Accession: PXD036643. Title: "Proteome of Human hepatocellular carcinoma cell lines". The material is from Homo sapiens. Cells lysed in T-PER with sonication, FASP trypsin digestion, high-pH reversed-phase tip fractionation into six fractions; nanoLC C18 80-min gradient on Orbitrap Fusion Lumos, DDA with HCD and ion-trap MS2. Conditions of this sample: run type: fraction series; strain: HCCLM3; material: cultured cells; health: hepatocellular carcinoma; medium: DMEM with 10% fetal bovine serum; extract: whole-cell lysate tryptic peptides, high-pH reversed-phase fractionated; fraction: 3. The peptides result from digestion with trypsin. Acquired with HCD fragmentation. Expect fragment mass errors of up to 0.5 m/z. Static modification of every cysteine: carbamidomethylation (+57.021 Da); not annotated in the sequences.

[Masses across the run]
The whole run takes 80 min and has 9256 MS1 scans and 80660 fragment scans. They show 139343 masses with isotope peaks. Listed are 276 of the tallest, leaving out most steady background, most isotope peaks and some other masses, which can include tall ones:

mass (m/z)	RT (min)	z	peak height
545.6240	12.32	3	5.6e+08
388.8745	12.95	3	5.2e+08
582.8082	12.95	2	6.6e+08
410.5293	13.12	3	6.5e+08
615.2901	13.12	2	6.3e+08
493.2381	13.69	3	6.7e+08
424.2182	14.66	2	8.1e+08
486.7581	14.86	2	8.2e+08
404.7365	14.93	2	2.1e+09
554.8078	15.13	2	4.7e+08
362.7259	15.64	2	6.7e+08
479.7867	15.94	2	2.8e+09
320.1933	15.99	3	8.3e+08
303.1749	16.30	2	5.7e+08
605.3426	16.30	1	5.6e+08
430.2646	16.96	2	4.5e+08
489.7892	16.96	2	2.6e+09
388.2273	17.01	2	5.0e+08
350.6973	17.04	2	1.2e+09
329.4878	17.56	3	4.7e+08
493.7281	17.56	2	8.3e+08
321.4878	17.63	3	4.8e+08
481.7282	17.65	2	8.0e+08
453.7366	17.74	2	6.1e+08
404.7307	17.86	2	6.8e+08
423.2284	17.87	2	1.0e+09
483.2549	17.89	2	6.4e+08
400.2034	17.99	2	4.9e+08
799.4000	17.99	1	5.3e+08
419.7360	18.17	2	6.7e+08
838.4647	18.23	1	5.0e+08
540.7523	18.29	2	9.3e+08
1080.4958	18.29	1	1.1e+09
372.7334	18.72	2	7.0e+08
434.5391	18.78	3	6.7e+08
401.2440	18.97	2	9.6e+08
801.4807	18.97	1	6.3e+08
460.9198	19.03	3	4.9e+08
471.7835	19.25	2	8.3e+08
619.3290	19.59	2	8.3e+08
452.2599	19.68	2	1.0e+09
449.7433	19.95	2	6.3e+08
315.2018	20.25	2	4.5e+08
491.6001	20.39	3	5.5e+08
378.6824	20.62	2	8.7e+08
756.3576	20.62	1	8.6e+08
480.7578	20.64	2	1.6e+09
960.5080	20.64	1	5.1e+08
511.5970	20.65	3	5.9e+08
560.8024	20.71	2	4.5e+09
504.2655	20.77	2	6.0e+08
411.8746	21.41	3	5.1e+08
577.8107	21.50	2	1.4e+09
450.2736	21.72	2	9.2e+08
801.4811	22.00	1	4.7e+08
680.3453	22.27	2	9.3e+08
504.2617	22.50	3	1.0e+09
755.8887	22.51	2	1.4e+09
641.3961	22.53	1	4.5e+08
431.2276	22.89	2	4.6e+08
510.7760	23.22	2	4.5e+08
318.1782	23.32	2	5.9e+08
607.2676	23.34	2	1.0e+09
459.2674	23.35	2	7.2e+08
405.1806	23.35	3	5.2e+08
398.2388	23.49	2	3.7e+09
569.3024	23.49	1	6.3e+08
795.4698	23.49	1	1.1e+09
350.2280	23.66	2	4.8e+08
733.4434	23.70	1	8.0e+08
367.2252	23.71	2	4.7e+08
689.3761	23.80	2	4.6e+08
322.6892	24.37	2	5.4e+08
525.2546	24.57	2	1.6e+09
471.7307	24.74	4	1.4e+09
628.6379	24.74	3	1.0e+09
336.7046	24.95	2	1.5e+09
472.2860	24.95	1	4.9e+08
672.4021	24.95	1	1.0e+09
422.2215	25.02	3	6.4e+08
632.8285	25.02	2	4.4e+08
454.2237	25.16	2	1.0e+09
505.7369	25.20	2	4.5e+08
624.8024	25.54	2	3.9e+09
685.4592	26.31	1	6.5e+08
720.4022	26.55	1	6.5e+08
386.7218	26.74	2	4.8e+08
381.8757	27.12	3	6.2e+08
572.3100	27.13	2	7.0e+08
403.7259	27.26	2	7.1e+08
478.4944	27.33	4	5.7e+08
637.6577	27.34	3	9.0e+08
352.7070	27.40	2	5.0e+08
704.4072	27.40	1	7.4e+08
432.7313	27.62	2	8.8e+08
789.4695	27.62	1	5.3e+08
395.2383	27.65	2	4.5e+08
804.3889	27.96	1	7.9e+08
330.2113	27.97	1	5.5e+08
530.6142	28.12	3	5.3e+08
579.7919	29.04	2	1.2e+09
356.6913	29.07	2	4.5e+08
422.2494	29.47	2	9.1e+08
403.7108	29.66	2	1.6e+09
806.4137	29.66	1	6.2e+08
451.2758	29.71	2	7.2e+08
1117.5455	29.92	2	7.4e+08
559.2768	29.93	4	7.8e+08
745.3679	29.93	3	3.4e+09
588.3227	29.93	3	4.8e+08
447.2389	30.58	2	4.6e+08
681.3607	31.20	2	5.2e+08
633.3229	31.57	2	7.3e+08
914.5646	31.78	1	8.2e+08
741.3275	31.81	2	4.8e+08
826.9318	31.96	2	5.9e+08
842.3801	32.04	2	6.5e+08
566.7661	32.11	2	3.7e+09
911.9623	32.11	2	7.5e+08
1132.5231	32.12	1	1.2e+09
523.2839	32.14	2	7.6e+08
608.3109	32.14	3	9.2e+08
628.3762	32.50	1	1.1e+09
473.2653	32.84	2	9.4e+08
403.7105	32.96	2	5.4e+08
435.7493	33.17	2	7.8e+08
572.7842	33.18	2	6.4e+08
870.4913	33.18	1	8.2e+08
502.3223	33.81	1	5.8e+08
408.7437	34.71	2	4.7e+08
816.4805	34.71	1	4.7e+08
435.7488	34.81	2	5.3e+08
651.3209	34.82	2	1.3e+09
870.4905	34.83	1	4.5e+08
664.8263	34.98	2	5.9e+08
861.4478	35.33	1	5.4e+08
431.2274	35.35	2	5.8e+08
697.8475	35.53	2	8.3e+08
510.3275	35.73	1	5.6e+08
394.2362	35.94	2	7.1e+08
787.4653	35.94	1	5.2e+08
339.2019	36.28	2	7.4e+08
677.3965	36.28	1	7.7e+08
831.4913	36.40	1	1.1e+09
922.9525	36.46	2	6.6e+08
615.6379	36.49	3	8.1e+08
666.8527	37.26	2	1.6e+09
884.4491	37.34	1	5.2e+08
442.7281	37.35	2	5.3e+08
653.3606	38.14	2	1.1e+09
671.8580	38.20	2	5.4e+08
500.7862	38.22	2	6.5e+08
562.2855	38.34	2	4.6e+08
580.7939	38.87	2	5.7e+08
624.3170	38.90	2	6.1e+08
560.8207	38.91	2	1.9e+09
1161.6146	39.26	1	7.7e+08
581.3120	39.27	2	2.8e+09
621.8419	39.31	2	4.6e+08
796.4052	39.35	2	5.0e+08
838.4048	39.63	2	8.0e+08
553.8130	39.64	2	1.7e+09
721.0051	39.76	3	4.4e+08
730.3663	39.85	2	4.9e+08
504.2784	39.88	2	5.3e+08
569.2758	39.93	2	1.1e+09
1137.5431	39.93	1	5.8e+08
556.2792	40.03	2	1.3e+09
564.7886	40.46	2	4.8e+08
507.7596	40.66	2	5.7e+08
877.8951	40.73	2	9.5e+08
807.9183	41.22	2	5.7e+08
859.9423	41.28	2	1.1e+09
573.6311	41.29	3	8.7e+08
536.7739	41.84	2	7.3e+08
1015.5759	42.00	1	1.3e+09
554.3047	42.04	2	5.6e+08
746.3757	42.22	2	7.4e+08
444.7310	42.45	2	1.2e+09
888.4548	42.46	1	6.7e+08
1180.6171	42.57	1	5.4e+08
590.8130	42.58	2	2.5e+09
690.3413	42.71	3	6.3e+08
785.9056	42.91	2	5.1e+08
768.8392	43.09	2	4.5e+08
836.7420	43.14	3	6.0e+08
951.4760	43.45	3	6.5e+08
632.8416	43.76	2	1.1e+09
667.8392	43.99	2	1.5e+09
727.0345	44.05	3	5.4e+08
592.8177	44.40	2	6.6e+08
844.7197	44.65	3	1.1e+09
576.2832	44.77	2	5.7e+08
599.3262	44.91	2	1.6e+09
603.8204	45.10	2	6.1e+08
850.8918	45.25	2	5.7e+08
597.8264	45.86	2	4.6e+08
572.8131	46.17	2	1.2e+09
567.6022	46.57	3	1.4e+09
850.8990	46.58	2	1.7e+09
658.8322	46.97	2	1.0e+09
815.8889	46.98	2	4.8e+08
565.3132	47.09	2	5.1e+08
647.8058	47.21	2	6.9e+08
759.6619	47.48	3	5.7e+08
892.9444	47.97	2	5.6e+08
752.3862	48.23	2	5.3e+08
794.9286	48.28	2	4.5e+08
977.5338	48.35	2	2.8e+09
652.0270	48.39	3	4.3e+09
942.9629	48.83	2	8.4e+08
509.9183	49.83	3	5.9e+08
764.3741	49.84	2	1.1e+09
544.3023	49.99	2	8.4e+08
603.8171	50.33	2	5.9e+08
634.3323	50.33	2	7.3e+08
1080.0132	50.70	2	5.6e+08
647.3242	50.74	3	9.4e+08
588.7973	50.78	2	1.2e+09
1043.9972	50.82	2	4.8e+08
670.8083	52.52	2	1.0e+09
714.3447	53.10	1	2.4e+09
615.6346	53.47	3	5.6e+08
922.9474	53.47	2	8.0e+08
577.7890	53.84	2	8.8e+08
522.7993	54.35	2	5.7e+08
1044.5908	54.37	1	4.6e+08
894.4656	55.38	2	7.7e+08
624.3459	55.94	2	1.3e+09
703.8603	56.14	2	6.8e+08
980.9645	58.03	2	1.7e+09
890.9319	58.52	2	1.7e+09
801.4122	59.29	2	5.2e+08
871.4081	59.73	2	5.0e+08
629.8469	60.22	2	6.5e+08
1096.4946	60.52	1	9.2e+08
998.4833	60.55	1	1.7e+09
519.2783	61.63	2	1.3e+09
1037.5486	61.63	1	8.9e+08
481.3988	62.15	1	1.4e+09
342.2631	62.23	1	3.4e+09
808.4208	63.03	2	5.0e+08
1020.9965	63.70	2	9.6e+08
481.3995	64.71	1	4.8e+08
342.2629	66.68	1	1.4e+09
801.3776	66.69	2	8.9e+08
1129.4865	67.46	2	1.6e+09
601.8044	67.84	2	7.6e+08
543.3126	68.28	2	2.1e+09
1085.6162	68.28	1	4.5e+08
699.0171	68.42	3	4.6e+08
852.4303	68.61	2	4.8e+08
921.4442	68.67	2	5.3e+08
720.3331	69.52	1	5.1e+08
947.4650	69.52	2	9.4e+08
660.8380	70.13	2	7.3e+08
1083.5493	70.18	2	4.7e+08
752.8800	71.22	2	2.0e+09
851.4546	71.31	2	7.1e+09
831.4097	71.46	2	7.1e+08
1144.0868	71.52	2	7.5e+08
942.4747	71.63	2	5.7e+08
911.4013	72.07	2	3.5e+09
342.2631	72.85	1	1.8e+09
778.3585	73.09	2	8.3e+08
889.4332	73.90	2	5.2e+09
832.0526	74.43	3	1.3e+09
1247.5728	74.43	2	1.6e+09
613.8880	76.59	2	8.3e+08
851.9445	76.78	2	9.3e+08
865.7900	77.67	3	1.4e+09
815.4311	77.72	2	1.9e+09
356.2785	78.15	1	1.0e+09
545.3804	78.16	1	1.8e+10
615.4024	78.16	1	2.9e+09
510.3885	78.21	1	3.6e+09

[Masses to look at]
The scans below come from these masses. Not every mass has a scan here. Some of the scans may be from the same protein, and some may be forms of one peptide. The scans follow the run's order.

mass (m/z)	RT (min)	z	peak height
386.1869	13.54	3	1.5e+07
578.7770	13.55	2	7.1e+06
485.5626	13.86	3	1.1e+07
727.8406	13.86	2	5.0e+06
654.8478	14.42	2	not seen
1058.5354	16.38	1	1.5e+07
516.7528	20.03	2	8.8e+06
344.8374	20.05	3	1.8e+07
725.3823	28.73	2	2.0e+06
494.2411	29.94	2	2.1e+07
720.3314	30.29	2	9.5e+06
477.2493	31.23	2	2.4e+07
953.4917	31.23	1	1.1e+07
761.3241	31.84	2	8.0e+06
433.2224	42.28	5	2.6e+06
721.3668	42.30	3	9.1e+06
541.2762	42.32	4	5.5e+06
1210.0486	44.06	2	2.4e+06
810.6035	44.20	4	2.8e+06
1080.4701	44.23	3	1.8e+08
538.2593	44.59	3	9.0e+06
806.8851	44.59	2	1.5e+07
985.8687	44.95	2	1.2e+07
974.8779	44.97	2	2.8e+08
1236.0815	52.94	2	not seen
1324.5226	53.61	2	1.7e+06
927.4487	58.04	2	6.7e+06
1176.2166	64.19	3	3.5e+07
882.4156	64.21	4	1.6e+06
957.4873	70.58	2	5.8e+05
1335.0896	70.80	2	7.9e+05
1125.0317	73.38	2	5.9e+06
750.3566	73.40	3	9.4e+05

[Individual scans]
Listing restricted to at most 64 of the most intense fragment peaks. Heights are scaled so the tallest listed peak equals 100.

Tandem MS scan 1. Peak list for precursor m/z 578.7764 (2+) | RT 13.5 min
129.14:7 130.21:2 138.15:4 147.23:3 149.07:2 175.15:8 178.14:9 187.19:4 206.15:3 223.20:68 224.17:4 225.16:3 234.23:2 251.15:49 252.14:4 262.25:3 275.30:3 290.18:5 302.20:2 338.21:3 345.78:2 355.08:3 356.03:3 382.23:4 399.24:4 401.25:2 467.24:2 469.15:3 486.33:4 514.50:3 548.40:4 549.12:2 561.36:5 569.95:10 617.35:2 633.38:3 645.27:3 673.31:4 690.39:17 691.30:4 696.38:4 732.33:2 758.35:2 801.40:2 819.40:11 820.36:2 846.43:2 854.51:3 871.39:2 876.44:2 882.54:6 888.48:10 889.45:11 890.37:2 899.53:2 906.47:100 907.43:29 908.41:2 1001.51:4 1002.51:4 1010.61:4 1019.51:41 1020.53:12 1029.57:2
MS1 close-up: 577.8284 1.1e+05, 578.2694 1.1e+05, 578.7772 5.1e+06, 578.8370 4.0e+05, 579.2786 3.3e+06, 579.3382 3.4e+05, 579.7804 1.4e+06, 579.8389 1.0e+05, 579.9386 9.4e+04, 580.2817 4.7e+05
Explained peaks:
175.15  y1
223.20  a2
251.15  b2
262.25  y2
338.21  b3
382.23  y3-NH3
399.24  y3
467.24  b4
469.15  y4-NH3
486.33  y4
569.95  parent-H2O²⁺
633.38  y5
673.31  y6-NH3
690.39  y6
691.30  y6 iso1
758.35  b7
801.40  y7-H2O
819.40  y7
820.36  y7 iso1
888.48  y8-H2O
889.45  y8-NH3
890.37  y8-NH3 iso1
906.47  y8
907.43  y8 iso1
1001.51  y9-H2O
1019.51  y9
1020.53  y9 iso1
Likeliest peptide: HLSEGFSHSR
Confidence: very high
Not ruled out: -

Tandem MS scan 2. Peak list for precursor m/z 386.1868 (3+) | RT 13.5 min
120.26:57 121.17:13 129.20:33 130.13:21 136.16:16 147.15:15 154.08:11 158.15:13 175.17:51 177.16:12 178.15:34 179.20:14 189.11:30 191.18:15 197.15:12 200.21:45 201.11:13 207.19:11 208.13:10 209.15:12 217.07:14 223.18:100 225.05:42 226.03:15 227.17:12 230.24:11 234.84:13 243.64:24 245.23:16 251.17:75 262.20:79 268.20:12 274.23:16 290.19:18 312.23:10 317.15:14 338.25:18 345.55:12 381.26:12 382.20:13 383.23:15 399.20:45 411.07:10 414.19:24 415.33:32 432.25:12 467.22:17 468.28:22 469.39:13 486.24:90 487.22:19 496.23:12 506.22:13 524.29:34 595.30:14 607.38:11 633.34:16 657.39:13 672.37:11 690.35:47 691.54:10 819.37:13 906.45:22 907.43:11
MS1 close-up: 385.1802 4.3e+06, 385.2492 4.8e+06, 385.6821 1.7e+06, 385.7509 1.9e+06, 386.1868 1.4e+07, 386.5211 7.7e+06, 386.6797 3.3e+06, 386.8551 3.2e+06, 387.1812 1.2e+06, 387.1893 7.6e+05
Same neutral mass as scan 1, in a different charge state and at about the same time. Recurring here: scan 1's y1, y2, y3, y4, y5, y6, y7 and y8.
Explained peaks:
120.26  Imm-F
158.15  y1-NH3
175.17  y1
200.21  y3²⁺
223.18  a2
243.64  y4²⁺
251.17  b2
262.20  y2
317.15  y5²⁺
338.25  b3
381.26  y3-H2O
382.20  y3-NH3
399.20  y3
467.22  b4
468.28  y4-H2O
486.24  y4
487.22  y4 iso1
506.22  b5-H2O
524.29  b5
633.34  y5
690.35  y6
691.54  y6 iso1
819.37  y7
906.45  y8
907.43  y8 iso1
Likeliest peptide: HLSEGFSHSR
Confidence: very high
Not ruled out: -

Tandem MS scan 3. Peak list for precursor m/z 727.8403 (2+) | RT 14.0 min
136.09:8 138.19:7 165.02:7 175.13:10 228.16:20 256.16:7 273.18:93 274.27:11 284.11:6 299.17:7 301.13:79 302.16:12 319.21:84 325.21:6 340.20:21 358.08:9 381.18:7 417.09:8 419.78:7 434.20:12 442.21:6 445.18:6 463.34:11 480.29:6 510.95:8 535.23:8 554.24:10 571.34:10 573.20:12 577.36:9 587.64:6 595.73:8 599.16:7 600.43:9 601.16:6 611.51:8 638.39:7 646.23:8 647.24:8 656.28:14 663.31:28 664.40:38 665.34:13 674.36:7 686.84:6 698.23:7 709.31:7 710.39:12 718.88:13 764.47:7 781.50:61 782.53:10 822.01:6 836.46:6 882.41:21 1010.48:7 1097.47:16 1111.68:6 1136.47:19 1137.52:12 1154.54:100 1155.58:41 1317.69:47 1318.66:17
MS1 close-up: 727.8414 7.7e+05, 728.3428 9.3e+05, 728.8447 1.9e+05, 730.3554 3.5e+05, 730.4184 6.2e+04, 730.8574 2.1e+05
Explained peaks:
136.09  Imm-Y
175.13  y1
273.18  a2
284.11  b2-NH3
301.13  b2
319.21  y3
340.20  b3-H2O
358.08  b3
434.20  y4
445.18  b4
554.24  y5-NH3
571.34  y5
573.20  b5
656.28  b6-H2O
674.36  b6
718.88  parent-H2O²⁺
764.47  y7-NH3
781.50  y7
782.53  y7 iso1
882.41  y8
1010.48  y9
1097.47  y10
1136.47  b10
1154.54  y11
1155.58  y11 iso1
1317.69  y12
1318.66  y12 iso1
Likeliest peptide: HYGSQTPLHDGSR
Confidence: very high
Not ruled out: -

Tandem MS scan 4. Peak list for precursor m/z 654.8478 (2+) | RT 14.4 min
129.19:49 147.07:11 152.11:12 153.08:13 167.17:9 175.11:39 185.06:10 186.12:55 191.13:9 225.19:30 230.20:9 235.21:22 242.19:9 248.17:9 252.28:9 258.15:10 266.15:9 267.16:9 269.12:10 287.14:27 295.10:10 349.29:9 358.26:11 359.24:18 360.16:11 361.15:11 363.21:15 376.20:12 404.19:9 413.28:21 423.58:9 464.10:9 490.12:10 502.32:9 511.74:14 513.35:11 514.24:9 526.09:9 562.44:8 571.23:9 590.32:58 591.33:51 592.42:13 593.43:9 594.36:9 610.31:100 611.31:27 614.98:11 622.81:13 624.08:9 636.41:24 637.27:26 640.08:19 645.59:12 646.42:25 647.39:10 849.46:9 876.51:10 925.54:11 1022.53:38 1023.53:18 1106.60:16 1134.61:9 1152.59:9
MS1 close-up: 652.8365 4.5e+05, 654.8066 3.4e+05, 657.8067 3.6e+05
Explained peaks:
129.19  y1-H2O
147.07  y1
186.12  b2
230.20  y2-H2O
248.17  y2
269.12  b3-H2O
287.14  b3
358.26  y3-H2O
359.24  y3-NH3
363.21  y6²⁺
376.20  y3
511.74  y9²⁺
513.35  y4
562.44  y10²⁺
610.31  y5
611.31  y5 iso1
925.54  y8
1022.53  y9
1023.53  y9 iso1
Likeliest peptide: GKTPSLDPHQTK
Confidence: very high
Not ruled out: -

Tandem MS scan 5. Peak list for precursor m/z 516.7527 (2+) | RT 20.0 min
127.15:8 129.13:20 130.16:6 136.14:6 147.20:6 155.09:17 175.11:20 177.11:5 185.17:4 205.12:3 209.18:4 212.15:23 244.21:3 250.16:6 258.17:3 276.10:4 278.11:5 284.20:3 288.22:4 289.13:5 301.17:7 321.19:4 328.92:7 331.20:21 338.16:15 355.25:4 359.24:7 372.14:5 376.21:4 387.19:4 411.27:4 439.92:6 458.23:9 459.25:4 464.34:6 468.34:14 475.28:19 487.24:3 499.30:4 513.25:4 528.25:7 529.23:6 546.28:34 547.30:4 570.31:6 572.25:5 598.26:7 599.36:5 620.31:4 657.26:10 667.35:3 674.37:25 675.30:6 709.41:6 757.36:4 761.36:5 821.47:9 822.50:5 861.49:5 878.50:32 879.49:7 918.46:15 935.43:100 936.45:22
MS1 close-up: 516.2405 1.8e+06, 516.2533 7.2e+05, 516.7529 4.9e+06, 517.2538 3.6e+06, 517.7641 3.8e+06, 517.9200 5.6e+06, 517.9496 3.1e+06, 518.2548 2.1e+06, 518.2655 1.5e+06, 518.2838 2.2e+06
Explained peaks:
127.15  a2
136.14  Imm-Y
155.09  b2
175.11  y1
212.15  b3
321.19  y2-NH3
331.20  a4
338.16  y2
359.24  b4
411.27  y6²⁺
458.23  y3-NH3
468.34  y8²⁺
475.28  y3
487.24  b5
528.25  y4-H2O
546.28  y4
547.30  y4 iso1
657.26  y5-NH3
667.35  a7
674.37  y5
675.30  y5 iso1
821.47  y6
822.50  y6 iso1
861.49  y7-NH3
878.50  y7
879.49  y7 iso1
918.46  y8-NH3
935.43  y8
936.45  y8 iso1
Likeliest peptide: PGGFQAHYR
Confidence: very high
Not ruled out: -

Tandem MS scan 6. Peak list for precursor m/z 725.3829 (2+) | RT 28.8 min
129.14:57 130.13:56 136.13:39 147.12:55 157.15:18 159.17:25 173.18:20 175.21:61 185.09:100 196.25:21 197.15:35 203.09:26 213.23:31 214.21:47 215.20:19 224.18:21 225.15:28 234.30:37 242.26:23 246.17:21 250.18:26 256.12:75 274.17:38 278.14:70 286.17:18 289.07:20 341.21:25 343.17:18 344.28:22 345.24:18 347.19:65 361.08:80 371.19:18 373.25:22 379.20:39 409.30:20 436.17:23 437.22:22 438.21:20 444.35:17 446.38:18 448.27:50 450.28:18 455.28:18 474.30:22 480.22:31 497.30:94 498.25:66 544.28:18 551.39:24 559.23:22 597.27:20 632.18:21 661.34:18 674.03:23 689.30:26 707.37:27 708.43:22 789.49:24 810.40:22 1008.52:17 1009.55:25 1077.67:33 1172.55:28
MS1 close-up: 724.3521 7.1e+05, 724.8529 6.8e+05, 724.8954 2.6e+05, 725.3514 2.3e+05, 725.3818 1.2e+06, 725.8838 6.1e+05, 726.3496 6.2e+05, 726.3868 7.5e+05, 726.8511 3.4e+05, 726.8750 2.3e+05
Explained peaks:
129.14  y1-H2O
147.12  y1
175.21  a2
185.09  b2-H2O
203.09  b2
246.17  y2 or a3
256.12  b3-H2O
274.17  b3
347.19  y3
373.25  b4
446.38  y4
559.23  y5
661.34  b6
789.49  y7
1077.67  y9
Likeliest peptide: TTAVCKDDLVTVK
Confidence: very high
Not ruled out: -

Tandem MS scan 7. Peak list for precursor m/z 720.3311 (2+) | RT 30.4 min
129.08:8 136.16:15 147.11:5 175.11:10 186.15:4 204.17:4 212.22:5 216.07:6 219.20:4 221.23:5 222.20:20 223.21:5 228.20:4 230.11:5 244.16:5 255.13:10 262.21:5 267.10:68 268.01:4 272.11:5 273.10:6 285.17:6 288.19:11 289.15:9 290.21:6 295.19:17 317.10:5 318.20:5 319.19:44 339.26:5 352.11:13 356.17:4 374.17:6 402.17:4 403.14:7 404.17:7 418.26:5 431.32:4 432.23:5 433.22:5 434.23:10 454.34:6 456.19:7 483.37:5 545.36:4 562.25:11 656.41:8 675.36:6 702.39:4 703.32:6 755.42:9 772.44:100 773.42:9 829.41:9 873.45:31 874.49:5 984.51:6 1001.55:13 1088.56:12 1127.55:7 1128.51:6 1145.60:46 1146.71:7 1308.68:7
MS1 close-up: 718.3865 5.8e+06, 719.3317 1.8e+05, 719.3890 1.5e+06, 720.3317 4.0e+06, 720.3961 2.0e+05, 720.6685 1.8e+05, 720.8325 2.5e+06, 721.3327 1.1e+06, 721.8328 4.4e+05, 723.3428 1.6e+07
Explained peaks:
136.16  Imm-Y
175.11  y1
244.16  y2-H2O
262.21  y2
267.10  a2
295.19  b2
319.19  y3
352.11  b3
434.23  y4
562.25  y5
675.36  y6
755.42  y7-NH3
772.44  y7
773.42  y7 iso1
873.45  y8
874.49  y8 iso1
984.51  y9-NH3
1001.55  y9
1088.56  y10
1127.55  y11-H2O
1145.60  y11
1146.71  y11 iso1
1308.68  y12
Likeliest peptide: MYGSQTPLQDGSR
Confidence: very high
Not ruled out: -

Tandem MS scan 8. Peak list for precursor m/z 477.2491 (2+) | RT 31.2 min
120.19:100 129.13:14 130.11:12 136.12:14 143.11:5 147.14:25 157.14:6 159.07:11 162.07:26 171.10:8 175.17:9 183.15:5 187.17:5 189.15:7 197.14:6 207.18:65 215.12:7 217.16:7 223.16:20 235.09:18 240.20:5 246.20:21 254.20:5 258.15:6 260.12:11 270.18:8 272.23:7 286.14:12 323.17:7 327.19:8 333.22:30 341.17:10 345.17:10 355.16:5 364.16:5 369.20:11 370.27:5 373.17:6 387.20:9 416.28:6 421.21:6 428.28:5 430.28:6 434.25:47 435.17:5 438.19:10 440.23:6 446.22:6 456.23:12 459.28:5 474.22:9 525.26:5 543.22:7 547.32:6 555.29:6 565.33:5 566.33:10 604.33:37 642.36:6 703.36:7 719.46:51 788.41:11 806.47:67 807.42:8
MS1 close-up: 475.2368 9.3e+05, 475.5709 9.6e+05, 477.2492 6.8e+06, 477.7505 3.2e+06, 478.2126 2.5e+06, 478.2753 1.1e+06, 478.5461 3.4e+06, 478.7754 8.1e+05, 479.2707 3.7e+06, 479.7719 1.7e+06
Explained peaks:
129.13  y1-H2O
147.14  y1
207.18  a2
217.16  b2-H2O
235.09  b2
246.20  y2
333.22  y3
416.28  y4-H2O
434.25  y4
435.17  y4 iso1
547.32  y5
604.33  y6
719.46  y7
788.41  y8-H2O
806.47  y8
807.42  b8
Likeliest peptide: FSDGITSVK
Confidence: very high
Not ruled out: -

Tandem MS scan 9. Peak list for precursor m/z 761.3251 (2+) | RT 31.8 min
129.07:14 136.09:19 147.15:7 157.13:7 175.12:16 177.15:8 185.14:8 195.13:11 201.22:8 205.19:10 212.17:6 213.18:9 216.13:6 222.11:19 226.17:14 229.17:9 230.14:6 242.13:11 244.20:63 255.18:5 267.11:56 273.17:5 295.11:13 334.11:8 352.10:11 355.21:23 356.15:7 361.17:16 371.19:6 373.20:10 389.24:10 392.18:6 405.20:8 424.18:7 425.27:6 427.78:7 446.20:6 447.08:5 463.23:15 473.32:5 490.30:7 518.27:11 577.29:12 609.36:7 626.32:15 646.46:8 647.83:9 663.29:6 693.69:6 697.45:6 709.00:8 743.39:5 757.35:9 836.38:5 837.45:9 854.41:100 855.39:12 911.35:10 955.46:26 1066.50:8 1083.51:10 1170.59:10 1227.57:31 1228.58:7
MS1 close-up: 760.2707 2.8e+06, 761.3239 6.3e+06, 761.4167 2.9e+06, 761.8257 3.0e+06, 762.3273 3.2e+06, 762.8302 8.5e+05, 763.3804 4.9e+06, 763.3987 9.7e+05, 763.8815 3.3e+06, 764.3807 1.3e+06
Explained peaks:
136.09  Imm-Y
157.13  y1-H2O
175.12  y1
244.20  y2-H2O
267.11  a2
295.11  b2
334.11  b3-H2O
352.10  b3
389.24  y4-NH3
427.78  y8²⁺
446.20  y5-NH3
463.23  y5
609.36  y6-NH3
626.32  y6
757.35  y7
836.38  y8-H2O
837.45  y8-NH3
854.41  y8
855.39  y8 iso1
955.46  y9
1066.50  y10-NH3
1083.51  y10
1170.59  y11
1227.57  y12
1228.58  y12 iso1
Likeliest peptide: MYGSQTPMYGSGSR
Confidence: very high
Not ruled out: -

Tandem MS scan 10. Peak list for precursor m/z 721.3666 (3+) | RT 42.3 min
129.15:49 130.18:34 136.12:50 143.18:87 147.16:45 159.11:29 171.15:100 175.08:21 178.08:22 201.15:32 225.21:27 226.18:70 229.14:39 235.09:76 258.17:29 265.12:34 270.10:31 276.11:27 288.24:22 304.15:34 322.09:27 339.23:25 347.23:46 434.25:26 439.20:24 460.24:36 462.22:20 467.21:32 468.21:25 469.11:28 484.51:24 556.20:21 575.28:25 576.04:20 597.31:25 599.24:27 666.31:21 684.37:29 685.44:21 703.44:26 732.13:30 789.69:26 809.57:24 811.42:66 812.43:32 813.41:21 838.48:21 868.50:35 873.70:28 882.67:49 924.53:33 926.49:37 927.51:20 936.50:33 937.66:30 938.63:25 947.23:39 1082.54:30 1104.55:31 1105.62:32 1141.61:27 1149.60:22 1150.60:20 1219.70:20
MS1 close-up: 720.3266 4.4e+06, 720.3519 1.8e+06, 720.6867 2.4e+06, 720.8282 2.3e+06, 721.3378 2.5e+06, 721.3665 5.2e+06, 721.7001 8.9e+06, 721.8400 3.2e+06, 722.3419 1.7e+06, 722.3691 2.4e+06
Explained peaks:
129.15  y1-H2O
143.18  a2
147.16  y1
159.11  Imm-W
171.15  b2
258.17  y2-H2O
270.10  b3
276.11  y2
347.23  y3
460.24  y4
597.31  y5
666.31  y6-H2O or b12-H2O²⁺
684.37  y6
732.13  y13²⁺
789.69  y14²⁺
811.42  b7-NH3
812.43  b7-NH3 iso1
813.41  y7
873.70  y15-H2O²⁺
882.67  y15²⁺
926.49  y8
927.51  y8 iso1
947.23  y16²⁺
1082.54  y10
1219.70  y11
Likeliest peptide: VAVEWDKDHGVLESHLAEK
Confidence: very high
Not ruled out: -

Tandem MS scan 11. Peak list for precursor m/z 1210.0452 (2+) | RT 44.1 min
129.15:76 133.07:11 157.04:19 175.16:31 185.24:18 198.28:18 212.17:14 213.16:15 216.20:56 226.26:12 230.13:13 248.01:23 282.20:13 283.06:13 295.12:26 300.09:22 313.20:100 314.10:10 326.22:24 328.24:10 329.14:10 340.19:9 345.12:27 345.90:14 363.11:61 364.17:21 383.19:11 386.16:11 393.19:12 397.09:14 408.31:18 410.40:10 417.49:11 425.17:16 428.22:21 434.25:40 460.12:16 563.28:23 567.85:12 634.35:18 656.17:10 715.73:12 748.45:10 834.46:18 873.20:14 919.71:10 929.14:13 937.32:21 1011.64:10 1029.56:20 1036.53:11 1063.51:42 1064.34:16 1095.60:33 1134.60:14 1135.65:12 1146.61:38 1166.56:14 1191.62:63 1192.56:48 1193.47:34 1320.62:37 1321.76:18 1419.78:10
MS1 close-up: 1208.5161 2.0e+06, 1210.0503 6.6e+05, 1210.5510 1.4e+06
Explained peaks:
133.07  a1
157.04  y1-H2O
175.16  y1
230.13  b2-H2O
248.01  b2
345.12  b3-H2O
363.11  b3
364.17  b3 iso1
434.25  y3
460.12  b4
563.28  y4
634.35  y5
834.46  y7
873.20  y17²⁺
1063.51  y9
1064.34  y9 iso1
1134.60  y10
1135.65  y10 iso1
1191.62  y11
1192.56  y11 iso1
1320.62  y12
1321.76  y12 iso1
1419.78  y13
Likeliest peptide: CSDPSKPGGNVEGATQSLAEQMR
Confidence: very high
Not ruled out: -

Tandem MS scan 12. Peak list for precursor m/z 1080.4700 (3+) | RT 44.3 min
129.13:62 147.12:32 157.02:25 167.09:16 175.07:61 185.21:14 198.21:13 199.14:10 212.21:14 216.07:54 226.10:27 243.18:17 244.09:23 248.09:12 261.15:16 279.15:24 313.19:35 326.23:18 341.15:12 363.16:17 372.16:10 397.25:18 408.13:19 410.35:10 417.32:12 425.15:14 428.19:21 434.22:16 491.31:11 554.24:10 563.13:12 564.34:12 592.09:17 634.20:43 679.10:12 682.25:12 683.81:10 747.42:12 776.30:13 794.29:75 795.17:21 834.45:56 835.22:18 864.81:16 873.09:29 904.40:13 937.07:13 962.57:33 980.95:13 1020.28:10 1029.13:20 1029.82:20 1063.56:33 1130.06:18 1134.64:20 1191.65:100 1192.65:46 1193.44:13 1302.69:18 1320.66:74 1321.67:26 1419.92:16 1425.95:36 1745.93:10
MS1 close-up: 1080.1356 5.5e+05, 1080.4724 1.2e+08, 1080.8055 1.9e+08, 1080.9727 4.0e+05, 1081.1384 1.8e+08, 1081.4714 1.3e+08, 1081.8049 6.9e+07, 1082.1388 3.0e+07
Against scan 11, the neutral mass is about 820.31 Da heavier. Recurring here: scan 11's y3, y5, y7, y9, y10, y11, y12 and y17²⁺.
Explained peaks:
147.12  a2
157.02  b2-H2O or y1-H2O
175.07  b2 or y1
244.09  b3-H2O
372.16  b4-H2O
417.32  y3-NH3
434.22  y3
491.31  b9²⁺
634.20  y5
747.42  y6
834.45  y7
873.09  y17²⁺
937.07  y18²⁺
962.57  y8
980.95  y19²⁺
1020.28  y20-H2O²⁺
1029.13  y20²⁺
1063.56  y9
1130.06  y22²⁺
1134.64  y10
1191.65  y11
1192.65  y11 iso1
1302.69  y12-H2O
1320.66  y12
1321.67  y12 iso1
1425.95  y27²⁺
Likeliest peptide: SSSQPSSCCSDPSKPGGNVEGATQSLAEQMR
Confidence: very high
Not ruled out: -

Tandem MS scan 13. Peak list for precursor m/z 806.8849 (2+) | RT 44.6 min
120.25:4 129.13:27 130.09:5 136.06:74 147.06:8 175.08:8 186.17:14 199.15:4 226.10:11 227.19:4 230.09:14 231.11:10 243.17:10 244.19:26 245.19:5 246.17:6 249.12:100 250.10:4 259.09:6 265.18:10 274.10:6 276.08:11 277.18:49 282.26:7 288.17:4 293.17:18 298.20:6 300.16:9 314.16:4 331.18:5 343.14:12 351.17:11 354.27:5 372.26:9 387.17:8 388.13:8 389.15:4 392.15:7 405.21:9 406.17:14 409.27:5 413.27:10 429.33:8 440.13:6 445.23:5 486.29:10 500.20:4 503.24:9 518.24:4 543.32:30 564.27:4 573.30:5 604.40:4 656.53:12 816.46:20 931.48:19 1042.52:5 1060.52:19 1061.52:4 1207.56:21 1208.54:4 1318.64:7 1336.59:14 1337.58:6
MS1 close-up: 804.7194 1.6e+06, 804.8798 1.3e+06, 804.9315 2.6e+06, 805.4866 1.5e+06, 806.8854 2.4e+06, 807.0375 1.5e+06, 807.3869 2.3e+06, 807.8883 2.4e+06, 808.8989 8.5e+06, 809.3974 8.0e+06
Explained peaks:
129.13  y1-H2O
136.06  Imm-Y
147.06  y1
226.10  y2-H2O
244.19  y2
249.12  a2
259.09  b2-H2O
277.18  b2
354.27  y3-H2O
372.26  y3
388.13  b3-H2O
406.17  b3
429.33  y4
486.29  y5
543.32  y6
604.40  y11²⁺
656.53  y7
816.46  y8
931.48  y9
1060.52  y10
1061.52  y10 iso1
1207.56  y11
1208.54  y11 iso1
1318.64  y12-H2O
1336.59  y12
1337.58  y12 iso1
Likeliest peptide: LYEFEDCLGGGKPK
Confidence: very high
Not ruled out: -

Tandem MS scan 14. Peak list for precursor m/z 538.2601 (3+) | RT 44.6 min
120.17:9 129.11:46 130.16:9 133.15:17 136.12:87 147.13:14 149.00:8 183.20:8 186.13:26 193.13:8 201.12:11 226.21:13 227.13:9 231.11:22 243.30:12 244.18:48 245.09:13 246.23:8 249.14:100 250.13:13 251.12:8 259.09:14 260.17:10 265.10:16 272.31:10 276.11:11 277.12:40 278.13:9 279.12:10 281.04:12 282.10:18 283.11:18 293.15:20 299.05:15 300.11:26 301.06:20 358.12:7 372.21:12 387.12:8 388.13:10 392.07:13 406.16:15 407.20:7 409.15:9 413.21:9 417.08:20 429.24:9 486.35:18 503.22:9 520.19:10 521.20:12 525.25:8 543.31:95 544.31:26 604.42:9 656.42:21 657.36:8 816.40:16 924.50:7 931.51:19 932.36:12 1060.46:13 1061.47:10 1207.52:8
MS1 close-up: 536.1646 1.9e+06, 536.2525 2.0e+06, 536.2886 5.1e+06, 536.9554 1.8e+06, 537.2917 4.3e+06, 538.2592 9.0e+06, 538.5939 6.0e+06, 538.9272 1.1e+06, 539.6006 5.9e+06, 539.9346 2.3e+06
The same neutral mass as scan 13, at another charge and at about the same time. Shared peaks include scan 13's y5, y6, y7, y8, y9, y10, y11 and y11²⁺.
Explained peaks:
120.17  Imm-F
129.11  y1-H2O
136.12  Imm-Y
147.13  y1
244.18  y2
249.14  a2
259.09  b2-H2O
272.31  y6²⁺
277.12  b2
372.21  y3
388.13  b3-H2O
406.16  b3
429.24  y4
486.35  y5
543.31  y6
544.31  y6 iso1
604.42  y11²⁺
656.42  y7
657.36  y7 iso1
816.40  y8
931.51  y9
932.36  y9 iso1
1060.46  y10
1061.47  y10 iso1
1207.52  y11
Likeliest peptide: LYEFEDCLGGGKPK
Confidence: very high
Not ruled out: -

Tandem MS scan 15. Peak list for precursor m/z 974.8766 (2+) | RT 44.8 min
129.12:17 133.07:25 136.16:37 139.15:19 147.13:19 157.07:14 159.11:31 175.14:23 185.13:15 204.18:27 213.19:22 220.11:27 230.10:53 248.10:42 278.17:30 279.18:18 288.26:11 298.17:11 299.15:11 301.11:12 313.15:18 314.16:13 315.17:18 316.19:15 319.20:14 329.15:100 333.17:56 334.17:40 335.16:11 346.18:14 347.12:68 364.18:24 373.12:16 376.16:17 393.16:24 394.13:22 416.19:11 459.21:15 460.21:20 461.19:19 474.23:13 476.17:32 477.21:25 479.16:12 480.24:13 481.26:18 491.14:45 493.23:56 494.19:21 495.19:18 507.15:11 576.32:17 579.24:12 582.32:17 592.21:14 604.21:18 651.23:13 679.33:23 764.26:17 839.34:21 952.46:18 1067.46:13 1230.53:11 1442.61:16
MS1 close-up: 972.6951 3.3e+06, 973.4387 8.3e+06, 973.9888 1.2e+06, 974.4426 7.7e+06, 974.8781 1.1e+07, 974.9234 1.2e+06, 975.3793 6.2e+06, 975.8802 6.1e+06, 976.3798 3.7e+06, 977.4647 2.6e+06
Explained peaks:
129.12  y1-H2O
133.07  a1
136.16  Imm-Y
147.13  y1
204.18  y2
220.11  a2
230.10  b2-H2O
248.10  b2
315.17  y3-H2O
319.20  a3
329.15  b3-H2O
333.17  y3
347.12  b3
476.17  y4-NH3
479.16  a4
493.23  y4
494.19  y4 iso1
507.15  b4
576.32  a5
592.21  y5
604.21  b5
679.33  y6
839.34  y7
952.46  y8
1067.46  y9
1230.53  y10
1442.61  y12
Likeliest peptide: CSVCPDYDLCSVCEGK
Confidence: very high
Not ruled out: -

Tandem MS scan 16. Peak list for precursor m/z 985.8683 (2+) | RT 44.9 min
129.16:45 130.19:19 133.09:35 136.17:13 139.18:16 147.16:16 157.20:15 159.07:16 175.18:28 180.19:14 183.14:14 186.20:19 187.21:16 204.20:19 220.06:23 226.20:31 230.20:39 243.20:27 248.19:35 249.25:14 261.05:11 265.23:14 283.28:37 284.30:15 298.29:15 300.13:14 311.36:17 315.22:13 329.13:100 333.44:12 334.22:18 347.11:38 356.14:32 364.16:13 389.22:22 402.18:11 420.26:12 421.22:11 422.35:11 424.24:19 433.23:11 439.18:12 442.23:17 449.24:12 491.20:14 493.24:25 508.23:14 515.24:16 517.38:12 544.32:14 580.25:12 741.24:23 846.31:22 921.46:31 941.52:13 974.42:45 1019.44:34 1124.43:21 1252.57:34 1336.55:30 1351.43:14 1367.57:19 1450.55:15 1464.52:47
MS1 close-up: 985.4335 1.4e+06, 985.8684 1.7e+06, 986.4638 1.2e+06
Compared with scan 15, the neutral mass is about 21.98 Da heavier. Recurring here: that scan's b2, b3, y1, y2, y3 and y4. Shifted by that mass: that scan's y10 to 1252.57, y12 to 1464.52.
Explained peaks:
129.16  y1-H2O
133.09  a1
136.17  Imm-Y
147.16  y1
186.20  y2-H2O
204.20  y2
220.06  a2
230.20  b2-H2O
248.19  b2
315.22  y3-H2O
329.13  b3-H2O
333.44  y3
347.11  b3
493.24  y4
1019.44  b8
1252.57  y10
1367.57  y11
1464.52  y12
Likeliest peptide: CSVCPDYDLCSVCEGK + a sodium ion in place of a proton (+21.982 Da) (site open)
Confidence: high
Not ruled out: -

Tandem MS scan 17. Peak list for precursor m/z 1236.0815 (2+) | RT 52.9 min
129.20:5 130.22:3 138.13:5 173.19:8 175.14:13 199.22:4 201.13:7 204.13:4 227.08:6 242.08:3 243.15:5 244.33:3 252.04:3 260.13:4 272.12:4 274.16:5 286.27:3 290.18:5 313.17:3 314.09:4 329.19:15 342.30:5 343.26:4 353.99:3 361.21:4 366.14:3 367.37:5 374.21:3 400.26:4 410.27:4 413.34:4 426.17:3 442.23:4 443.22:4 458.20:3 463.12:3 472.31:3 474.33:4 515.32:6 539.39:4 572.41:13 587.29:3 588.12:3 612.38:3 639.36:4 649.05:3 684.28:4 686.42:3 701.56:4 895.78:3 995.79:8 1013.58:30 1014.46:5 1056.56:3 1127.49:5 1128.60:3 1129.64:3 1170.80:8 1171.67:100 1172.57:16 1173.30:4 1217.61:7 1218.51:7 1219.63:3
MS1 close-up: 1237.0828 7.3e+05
Explained peaks:
129.20  y1-H2O
173.19  a2
201.13  b2
243.15  y2-NH3
260.13  y2
329.19  b3
400.26  y4-H2O
442.23  b4-H2O
443.22  b4-NH3
515.32  y5
539.39  b5-H2O
572.41  y6
684.28  y7-NH3
686.42  b6
1013.58  y10
1014.46  y10 iso1
1056.56  b10
1128.60  y11
Likeliest peptide: SLQMPESEGPSSLDPSQEGPTGLK
Confidence: high
Not ruled out: -

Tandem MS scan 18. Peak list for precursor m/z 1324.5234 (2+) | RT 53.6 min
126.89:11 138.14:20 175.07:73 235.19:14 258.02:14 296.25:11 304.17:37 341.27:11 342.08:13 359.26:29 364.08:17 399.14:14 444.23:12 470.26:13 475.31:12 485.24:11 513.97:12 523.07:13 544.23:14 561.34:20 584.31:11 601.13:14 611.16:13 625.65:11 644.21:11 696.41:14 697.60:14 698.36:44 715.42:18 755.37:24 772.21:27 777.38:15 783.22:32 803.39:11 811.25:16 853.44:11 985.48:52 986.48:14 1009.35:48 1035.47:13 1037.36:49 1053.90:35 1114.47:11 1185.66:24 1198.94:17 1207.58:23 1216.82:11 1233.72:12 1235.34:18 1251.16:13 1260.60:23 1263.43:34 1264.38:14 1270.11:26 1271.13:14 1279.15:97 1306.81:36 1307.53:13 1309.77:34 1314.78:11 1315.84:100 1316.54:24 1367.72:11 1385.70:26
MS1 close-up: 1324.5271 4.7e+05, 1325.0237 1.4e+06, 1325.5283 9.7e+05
Explained peaks:
175.07  y1
235.19  b2
304.17  y2
364.08  b3-H2O
544.23  y4-NH3
561.34  y4
698.36  y6-NH3
715.42  y6
755.37  y7-NH3
772.21  y7
985.48  y10
986.48  y10 iso1
1009.35  a8
1037.36  b8
1053.90  y20²⁺
1114.47  y11
1185.66  y12
1207.58  y22²⁺
1235.34  a10
1251.16  y23²⁺
1263.43  b10
1264.38  b10 iso1
1314.78  y13
1315.84  parent-H2O²⁺
1316.54  b11-H2O
1367.72  y14-H2O
1385.70  y14
Likeliest peptide: FSFCCSPEPEAEAEAAAGPGPCER with a sodium ion in place of a proton (+21.982 Da); the site is not settled
Confidence: high
Not ruled out: -

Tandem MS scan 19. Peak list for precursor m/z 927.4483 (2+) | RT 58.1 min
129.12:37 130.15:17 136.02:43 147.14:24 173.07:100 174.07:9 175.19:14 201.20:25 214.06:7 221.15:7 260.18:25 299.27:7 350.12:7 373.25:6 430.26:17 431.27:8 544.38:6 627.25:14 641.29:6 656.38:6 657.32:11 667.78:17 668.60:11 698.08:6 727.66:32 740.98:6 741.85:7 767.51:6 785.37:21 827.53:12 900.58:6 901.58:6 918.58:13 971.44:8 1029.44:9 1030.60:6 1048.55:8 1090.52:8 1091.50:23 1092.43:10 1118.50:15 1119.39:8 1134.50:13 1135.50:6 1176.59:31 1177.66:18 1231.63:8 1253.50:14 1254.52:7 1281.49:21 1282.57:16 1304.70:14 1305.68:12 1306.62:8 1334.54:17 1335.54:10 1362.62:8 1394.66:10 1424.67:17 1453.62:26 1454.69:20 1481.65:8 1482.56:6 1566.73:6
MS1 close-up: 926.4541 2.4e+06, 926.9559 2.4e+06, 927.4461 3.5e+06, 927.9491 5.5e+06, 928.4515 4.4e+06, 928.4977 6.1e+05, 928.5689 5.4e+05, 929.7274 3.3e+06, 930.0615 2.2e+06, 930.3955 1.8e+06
Explained peaks: none made
Likeliest peptide: not identified

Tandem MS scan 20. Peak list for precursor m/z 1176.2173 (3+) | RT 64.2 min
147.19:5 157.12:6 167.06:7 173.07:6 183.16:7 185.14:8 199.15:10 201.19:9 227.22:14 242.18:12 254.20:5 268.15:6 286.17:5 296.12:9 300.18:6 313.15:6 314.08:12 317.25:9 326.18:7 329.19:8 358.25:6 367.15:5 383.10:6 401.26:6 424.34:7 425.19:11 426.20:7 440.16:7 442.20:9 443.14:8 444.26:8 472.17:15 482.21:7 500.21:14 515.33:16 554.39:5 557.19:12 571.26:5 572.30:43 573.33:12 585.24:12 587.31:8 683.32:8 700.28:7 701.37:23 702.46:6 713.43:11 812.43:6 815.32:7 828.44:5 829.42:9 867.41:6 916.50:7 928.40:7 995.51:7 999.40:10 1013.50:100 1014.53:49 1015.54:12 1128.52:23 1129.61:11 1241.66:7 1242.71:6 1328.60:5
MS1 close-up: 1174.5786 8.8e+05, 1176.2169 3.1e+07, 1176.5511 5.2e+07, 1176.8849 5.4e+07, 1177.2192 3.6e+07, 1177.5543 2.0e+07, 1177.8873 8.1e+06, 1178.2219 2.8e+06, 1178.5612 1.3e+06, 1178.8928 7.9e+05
Relative to scan 17, this peptide measures about 1055.48 Da heavier. Shared peaks include that scan's y5, y6, y10 and y11.
Explained peaks:
147.19  y1
201.19  a2
242.18  y2-H2O
300.18  y3-NH3
317.25  y3
326.18  b3-H2O
401.26  y4-NH3
500.21  a5
515.33  y5
554.39  y6-H2O
572.30  y6
573.33  y6 iso1
683.32  y7-H2O
701.37  y7
702.46  y7 iso1
812.43  y8-NH3
815.32  b8
829.42  y8
916.50  y9
928.40  b9
995.51  y10-H2O
999.40  b19-H2O²⁺ or b19-NH3²⁺
1013.50  y10
1014.53  y10 iso1
1128.52  y11
1129.61  y11 iso1
1241.66  y12
1242.71  y12 iso1
1328.60  y13
Likeliest peptide: EVDPSTGELQSLQMPESEGPSSLDPSQEGPTGLK
Confidence: high
Not ruled out: -

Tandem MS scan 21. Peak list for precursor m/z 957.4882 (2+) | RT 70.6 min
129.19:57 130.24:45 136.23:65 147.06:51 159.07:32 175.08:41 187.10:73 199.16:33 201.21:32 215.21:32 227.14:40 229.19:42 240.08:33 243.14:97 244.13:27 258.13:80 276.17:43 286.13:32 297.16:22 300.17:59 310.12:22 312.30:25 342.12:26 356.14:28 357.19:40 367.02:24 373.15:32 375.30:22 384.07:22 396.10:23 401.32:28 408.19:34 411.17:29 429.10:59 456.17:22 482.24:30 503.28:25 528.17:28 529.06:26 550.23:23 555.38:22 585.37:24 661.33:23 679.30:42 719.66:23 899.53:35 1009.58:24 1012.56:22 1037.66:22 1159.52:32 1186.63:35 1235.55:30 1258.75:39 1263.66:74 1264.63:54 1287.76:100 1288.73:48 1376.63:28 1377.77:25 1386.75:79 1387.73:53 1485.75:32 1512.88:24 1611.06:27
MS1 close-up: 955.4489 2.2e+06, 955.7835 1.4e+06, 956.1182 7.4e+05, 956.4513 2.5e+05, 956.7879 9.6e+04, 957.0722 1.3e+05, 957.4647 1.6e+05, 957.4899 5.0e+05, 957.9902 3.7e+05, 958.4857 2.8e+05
Explained peaks:
129.19  y1-H2O
136.23  Imm-Y
147.06  y1
159.07  a2
187.10  b2
276.17  y2
300.17  b3
375.30  y3
401.32  a4
411.17  b4-H2O
429.10  b4
528.17  b5
550.23  y9²⁺
899.53  y7
1012.56  y8
1186.63  y10
1263.66  b12
1264.63  b12 iso1
1287.76  y11
1288.73  y11 iso1
1376.63  b13
1377.77  b13 iso1
1386.75  y12
1387.73  y12 iso1
1485.75  y13
Likeliest peptide: GEIEVVTSSLPELYVEK and a sodium ion in place of a proton (+21.982 Da), position not fixed by the fragments
Confidence: high
Not ruled out: -

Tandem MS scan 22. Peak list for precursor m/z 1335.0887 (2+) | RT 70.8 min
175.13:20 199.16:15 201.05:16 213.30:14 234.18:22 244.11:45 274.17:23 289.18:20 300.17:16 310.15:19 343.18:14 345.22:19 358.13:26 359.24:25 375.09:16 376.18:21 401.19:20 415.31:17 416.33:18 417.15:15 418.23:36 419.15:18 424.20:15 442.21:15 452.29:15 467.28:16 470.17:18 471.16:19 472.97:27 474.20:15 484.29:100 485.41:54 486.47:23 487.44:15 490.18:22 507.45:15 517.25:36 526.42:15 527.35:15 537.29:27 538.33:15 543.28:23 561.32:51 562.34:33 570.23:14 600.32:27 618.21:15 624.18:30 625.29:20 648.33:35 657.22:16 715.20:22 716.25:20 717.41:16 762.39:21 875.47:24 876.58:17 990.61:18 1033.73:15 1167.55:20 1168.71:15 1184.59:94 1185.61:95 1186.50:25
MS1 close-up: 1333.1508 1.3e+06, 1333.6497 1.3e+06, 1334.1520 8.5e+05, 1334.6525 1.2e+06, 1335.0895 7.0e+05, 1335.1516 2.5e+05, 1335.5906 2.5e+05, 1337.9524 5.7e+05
Explained peaks:
234.18  y2
244.11  b3
345.22  y3-H2O
470.17  b5-NH3
543.28  y5-H2O
561.32  y5
600.32  b6-H2O
618.21  b6
648.33  y6
715.20  b7-H2O
762.39  y7
875.47  y8
876.58  y8 iso1
990.61  y9
1167.55  y11-NH3
1168.71  y11-NH3 iso1
1184.59  y11
Likeliest peptide: SGVDQMDLFGDMSTPPDLNSPTESK selected as M+1
Confidence: high
Not ruled out: -

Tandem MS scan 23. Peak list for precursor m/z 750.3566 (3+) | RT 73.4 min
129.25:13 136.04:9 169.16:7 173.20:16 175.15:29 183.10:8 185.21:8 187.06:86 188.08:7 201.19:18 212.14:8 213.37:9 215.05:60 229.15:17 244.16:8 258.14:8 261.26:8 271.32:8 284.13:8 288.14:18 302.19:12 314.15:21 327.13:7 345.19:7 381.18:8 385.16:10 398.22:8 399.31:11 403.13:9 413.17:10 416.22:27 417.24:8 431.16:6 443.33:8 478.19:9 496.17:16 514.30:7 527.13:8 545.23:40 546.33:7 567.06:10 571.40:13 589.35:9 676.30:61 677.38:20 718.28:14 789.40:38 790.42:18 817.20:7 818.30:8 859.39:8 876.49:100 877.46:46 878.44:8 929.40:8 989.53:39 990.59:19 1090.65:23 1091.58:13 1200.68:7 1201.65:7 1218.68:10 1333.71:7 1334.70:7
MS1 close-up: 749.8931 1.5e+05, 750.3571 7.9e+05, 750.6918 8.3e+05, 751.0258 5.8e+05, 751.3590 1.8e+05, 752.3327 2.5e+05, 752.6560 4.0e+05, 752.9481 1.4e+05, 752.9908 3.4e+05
Explained peaks:
175.15  y1
187.06  a2
215.05  b2
288.14  y2
314.15  b3
398.22  y3-H2O
399.31  y3-NH3
416.22  y3
417.24  y3 iso1
443.33  b4
545.23  y4
546.33  y4 iso1
571.40  b11-H2O²⁺
676.30  y5
677.38  y5 iso1
789.40  y6
790.42  y6 iso1
818.30  y14²⁺
859.39  y7-NH3
876.49  y7
877.46  y7 iso1
989.53  y8
990.59  y8 iso1
1090.65  y9
1091.58  y9 iso1
1200.68  y10-H2O
1218.68  y10
1333.71  y11
1334.70  y11 iso1
Likeliest peptide: DVVEN(deam)GETADQTLSLMEQLR
Confidence: very high
Not ruled out: -

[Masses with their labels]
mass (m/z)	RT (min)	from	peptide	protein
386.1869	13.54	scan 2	HLSEGFSHSR	SQSTM1
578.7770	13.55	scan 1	HLSEGFSHSR	SQSTM1
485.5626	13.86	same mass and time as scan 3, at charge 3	HYGSQTPLHDGSR	SUPT5H
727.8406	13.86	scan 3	HYGSQTPLHDGSR	SUPT5H
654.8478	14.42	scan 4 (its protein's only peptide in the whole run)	GKTPSLDPHQTK	STAT2 (rests on one peptide)
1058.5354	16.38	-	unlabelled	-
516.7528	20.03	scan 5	PGGFQAHYR	SQSTM1
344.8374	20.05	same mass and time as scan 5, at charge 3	PGGFQAHYR	SQSTM1
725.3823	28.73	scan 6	TTAVCKDDLVTVK	DLST
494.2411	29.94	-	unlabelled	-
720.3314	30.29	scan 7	MYGSQTPLQDGSR	SUPT5H
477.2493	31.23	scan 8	FSDGITSVK	ASNS
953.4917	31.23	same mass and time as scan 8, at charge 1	FSDGITSVK	ASNS
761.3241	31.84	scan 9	MYGSQTPMYGSGSR	SUPT5H
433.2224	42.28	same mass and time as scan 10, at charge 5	VAVEWDKDHGVLESHLAEK	CANT1
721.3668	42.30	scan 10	VAVEWDKDHGVLESHLAEK	CANT1
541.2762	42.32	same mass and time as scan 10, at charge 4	VAVEWDKDHGVLESHLAEK	CANT1
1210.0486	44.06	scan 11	CSDPSKPGGNVEGATQSLAEQMR	SQSTM1
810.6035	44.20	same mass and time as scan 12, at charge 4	SSSQPSSCCSDPSKPGGNVEGATQSLAEQMR	SQSTM1
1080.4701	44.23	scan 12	SSSQPSSCCSDPSKPGGNVEGATQSLAEQMR	SQSTM1
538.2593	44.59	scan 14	LYEFEDCLGGGKPK	ATG7
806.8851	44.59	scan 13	LYEFEDCLGGGKPK	ATG7
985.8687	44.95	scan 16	CSVCPDYDLCSVCEGK with a sodium ion in place of a proton (+21.982 Da) (unlocalised)	SQSTM1
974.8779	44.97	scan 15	CSVCPDYDLCSVCEGK	SQSTM1
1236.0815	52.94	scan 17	SLQMPESEGPSSLDPSQEGPTGLK	SQSTM1
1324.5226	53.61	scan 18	FSFCCSPEPEAEAEAAAGPGPCER plus a sodium ion in place of a proton (+21.982 Da), site not determined	SQSTM1
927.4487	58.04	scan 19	unlabelled	-
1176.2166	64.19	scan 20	EVDPSTGELQSLQMPESEGPSSLDPSQEGPTGLK	SQSTM1
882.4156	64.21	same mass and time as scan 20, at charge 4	EVDPSTGELQSLQMPESEGPSSLDPSQEGPTGLK	SQSTM1
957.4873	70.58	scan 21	GEIEVVTSSLPELYVEK and a sodium ion in place of a proton (+21.982 Da), position not fixed by the fragments	PWP2
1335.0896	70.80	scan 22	SGVDQMDLFGDMSTPPDLNSPTESK selected as M+1	DAB2
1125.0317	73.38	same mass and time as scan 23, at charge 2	DVVEN(deam)GETADQTLSLMEQLR	QARS1
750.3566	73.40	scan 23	DVVEN(deam)GETADQTLSLMEQLR	QARS1

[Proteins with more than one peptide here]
- Scans 1, 2, 5, 11, 12, 15, 16, 17, 18 and 20: 8 peptides of Sequestosome-1 (SQSTM1, Q13501). These scans cover residues 23-46, 60-68, 142-157, 174-183, 282-312 and 345-378 of its 440 residues.
- Scans 3, 7 and 9: 3 peptides of Transcription elongation factor SPT5 (SUPT5H, O00267). These scans cover residues 770-783, 786-798 and 801-813 of its 1087 residues.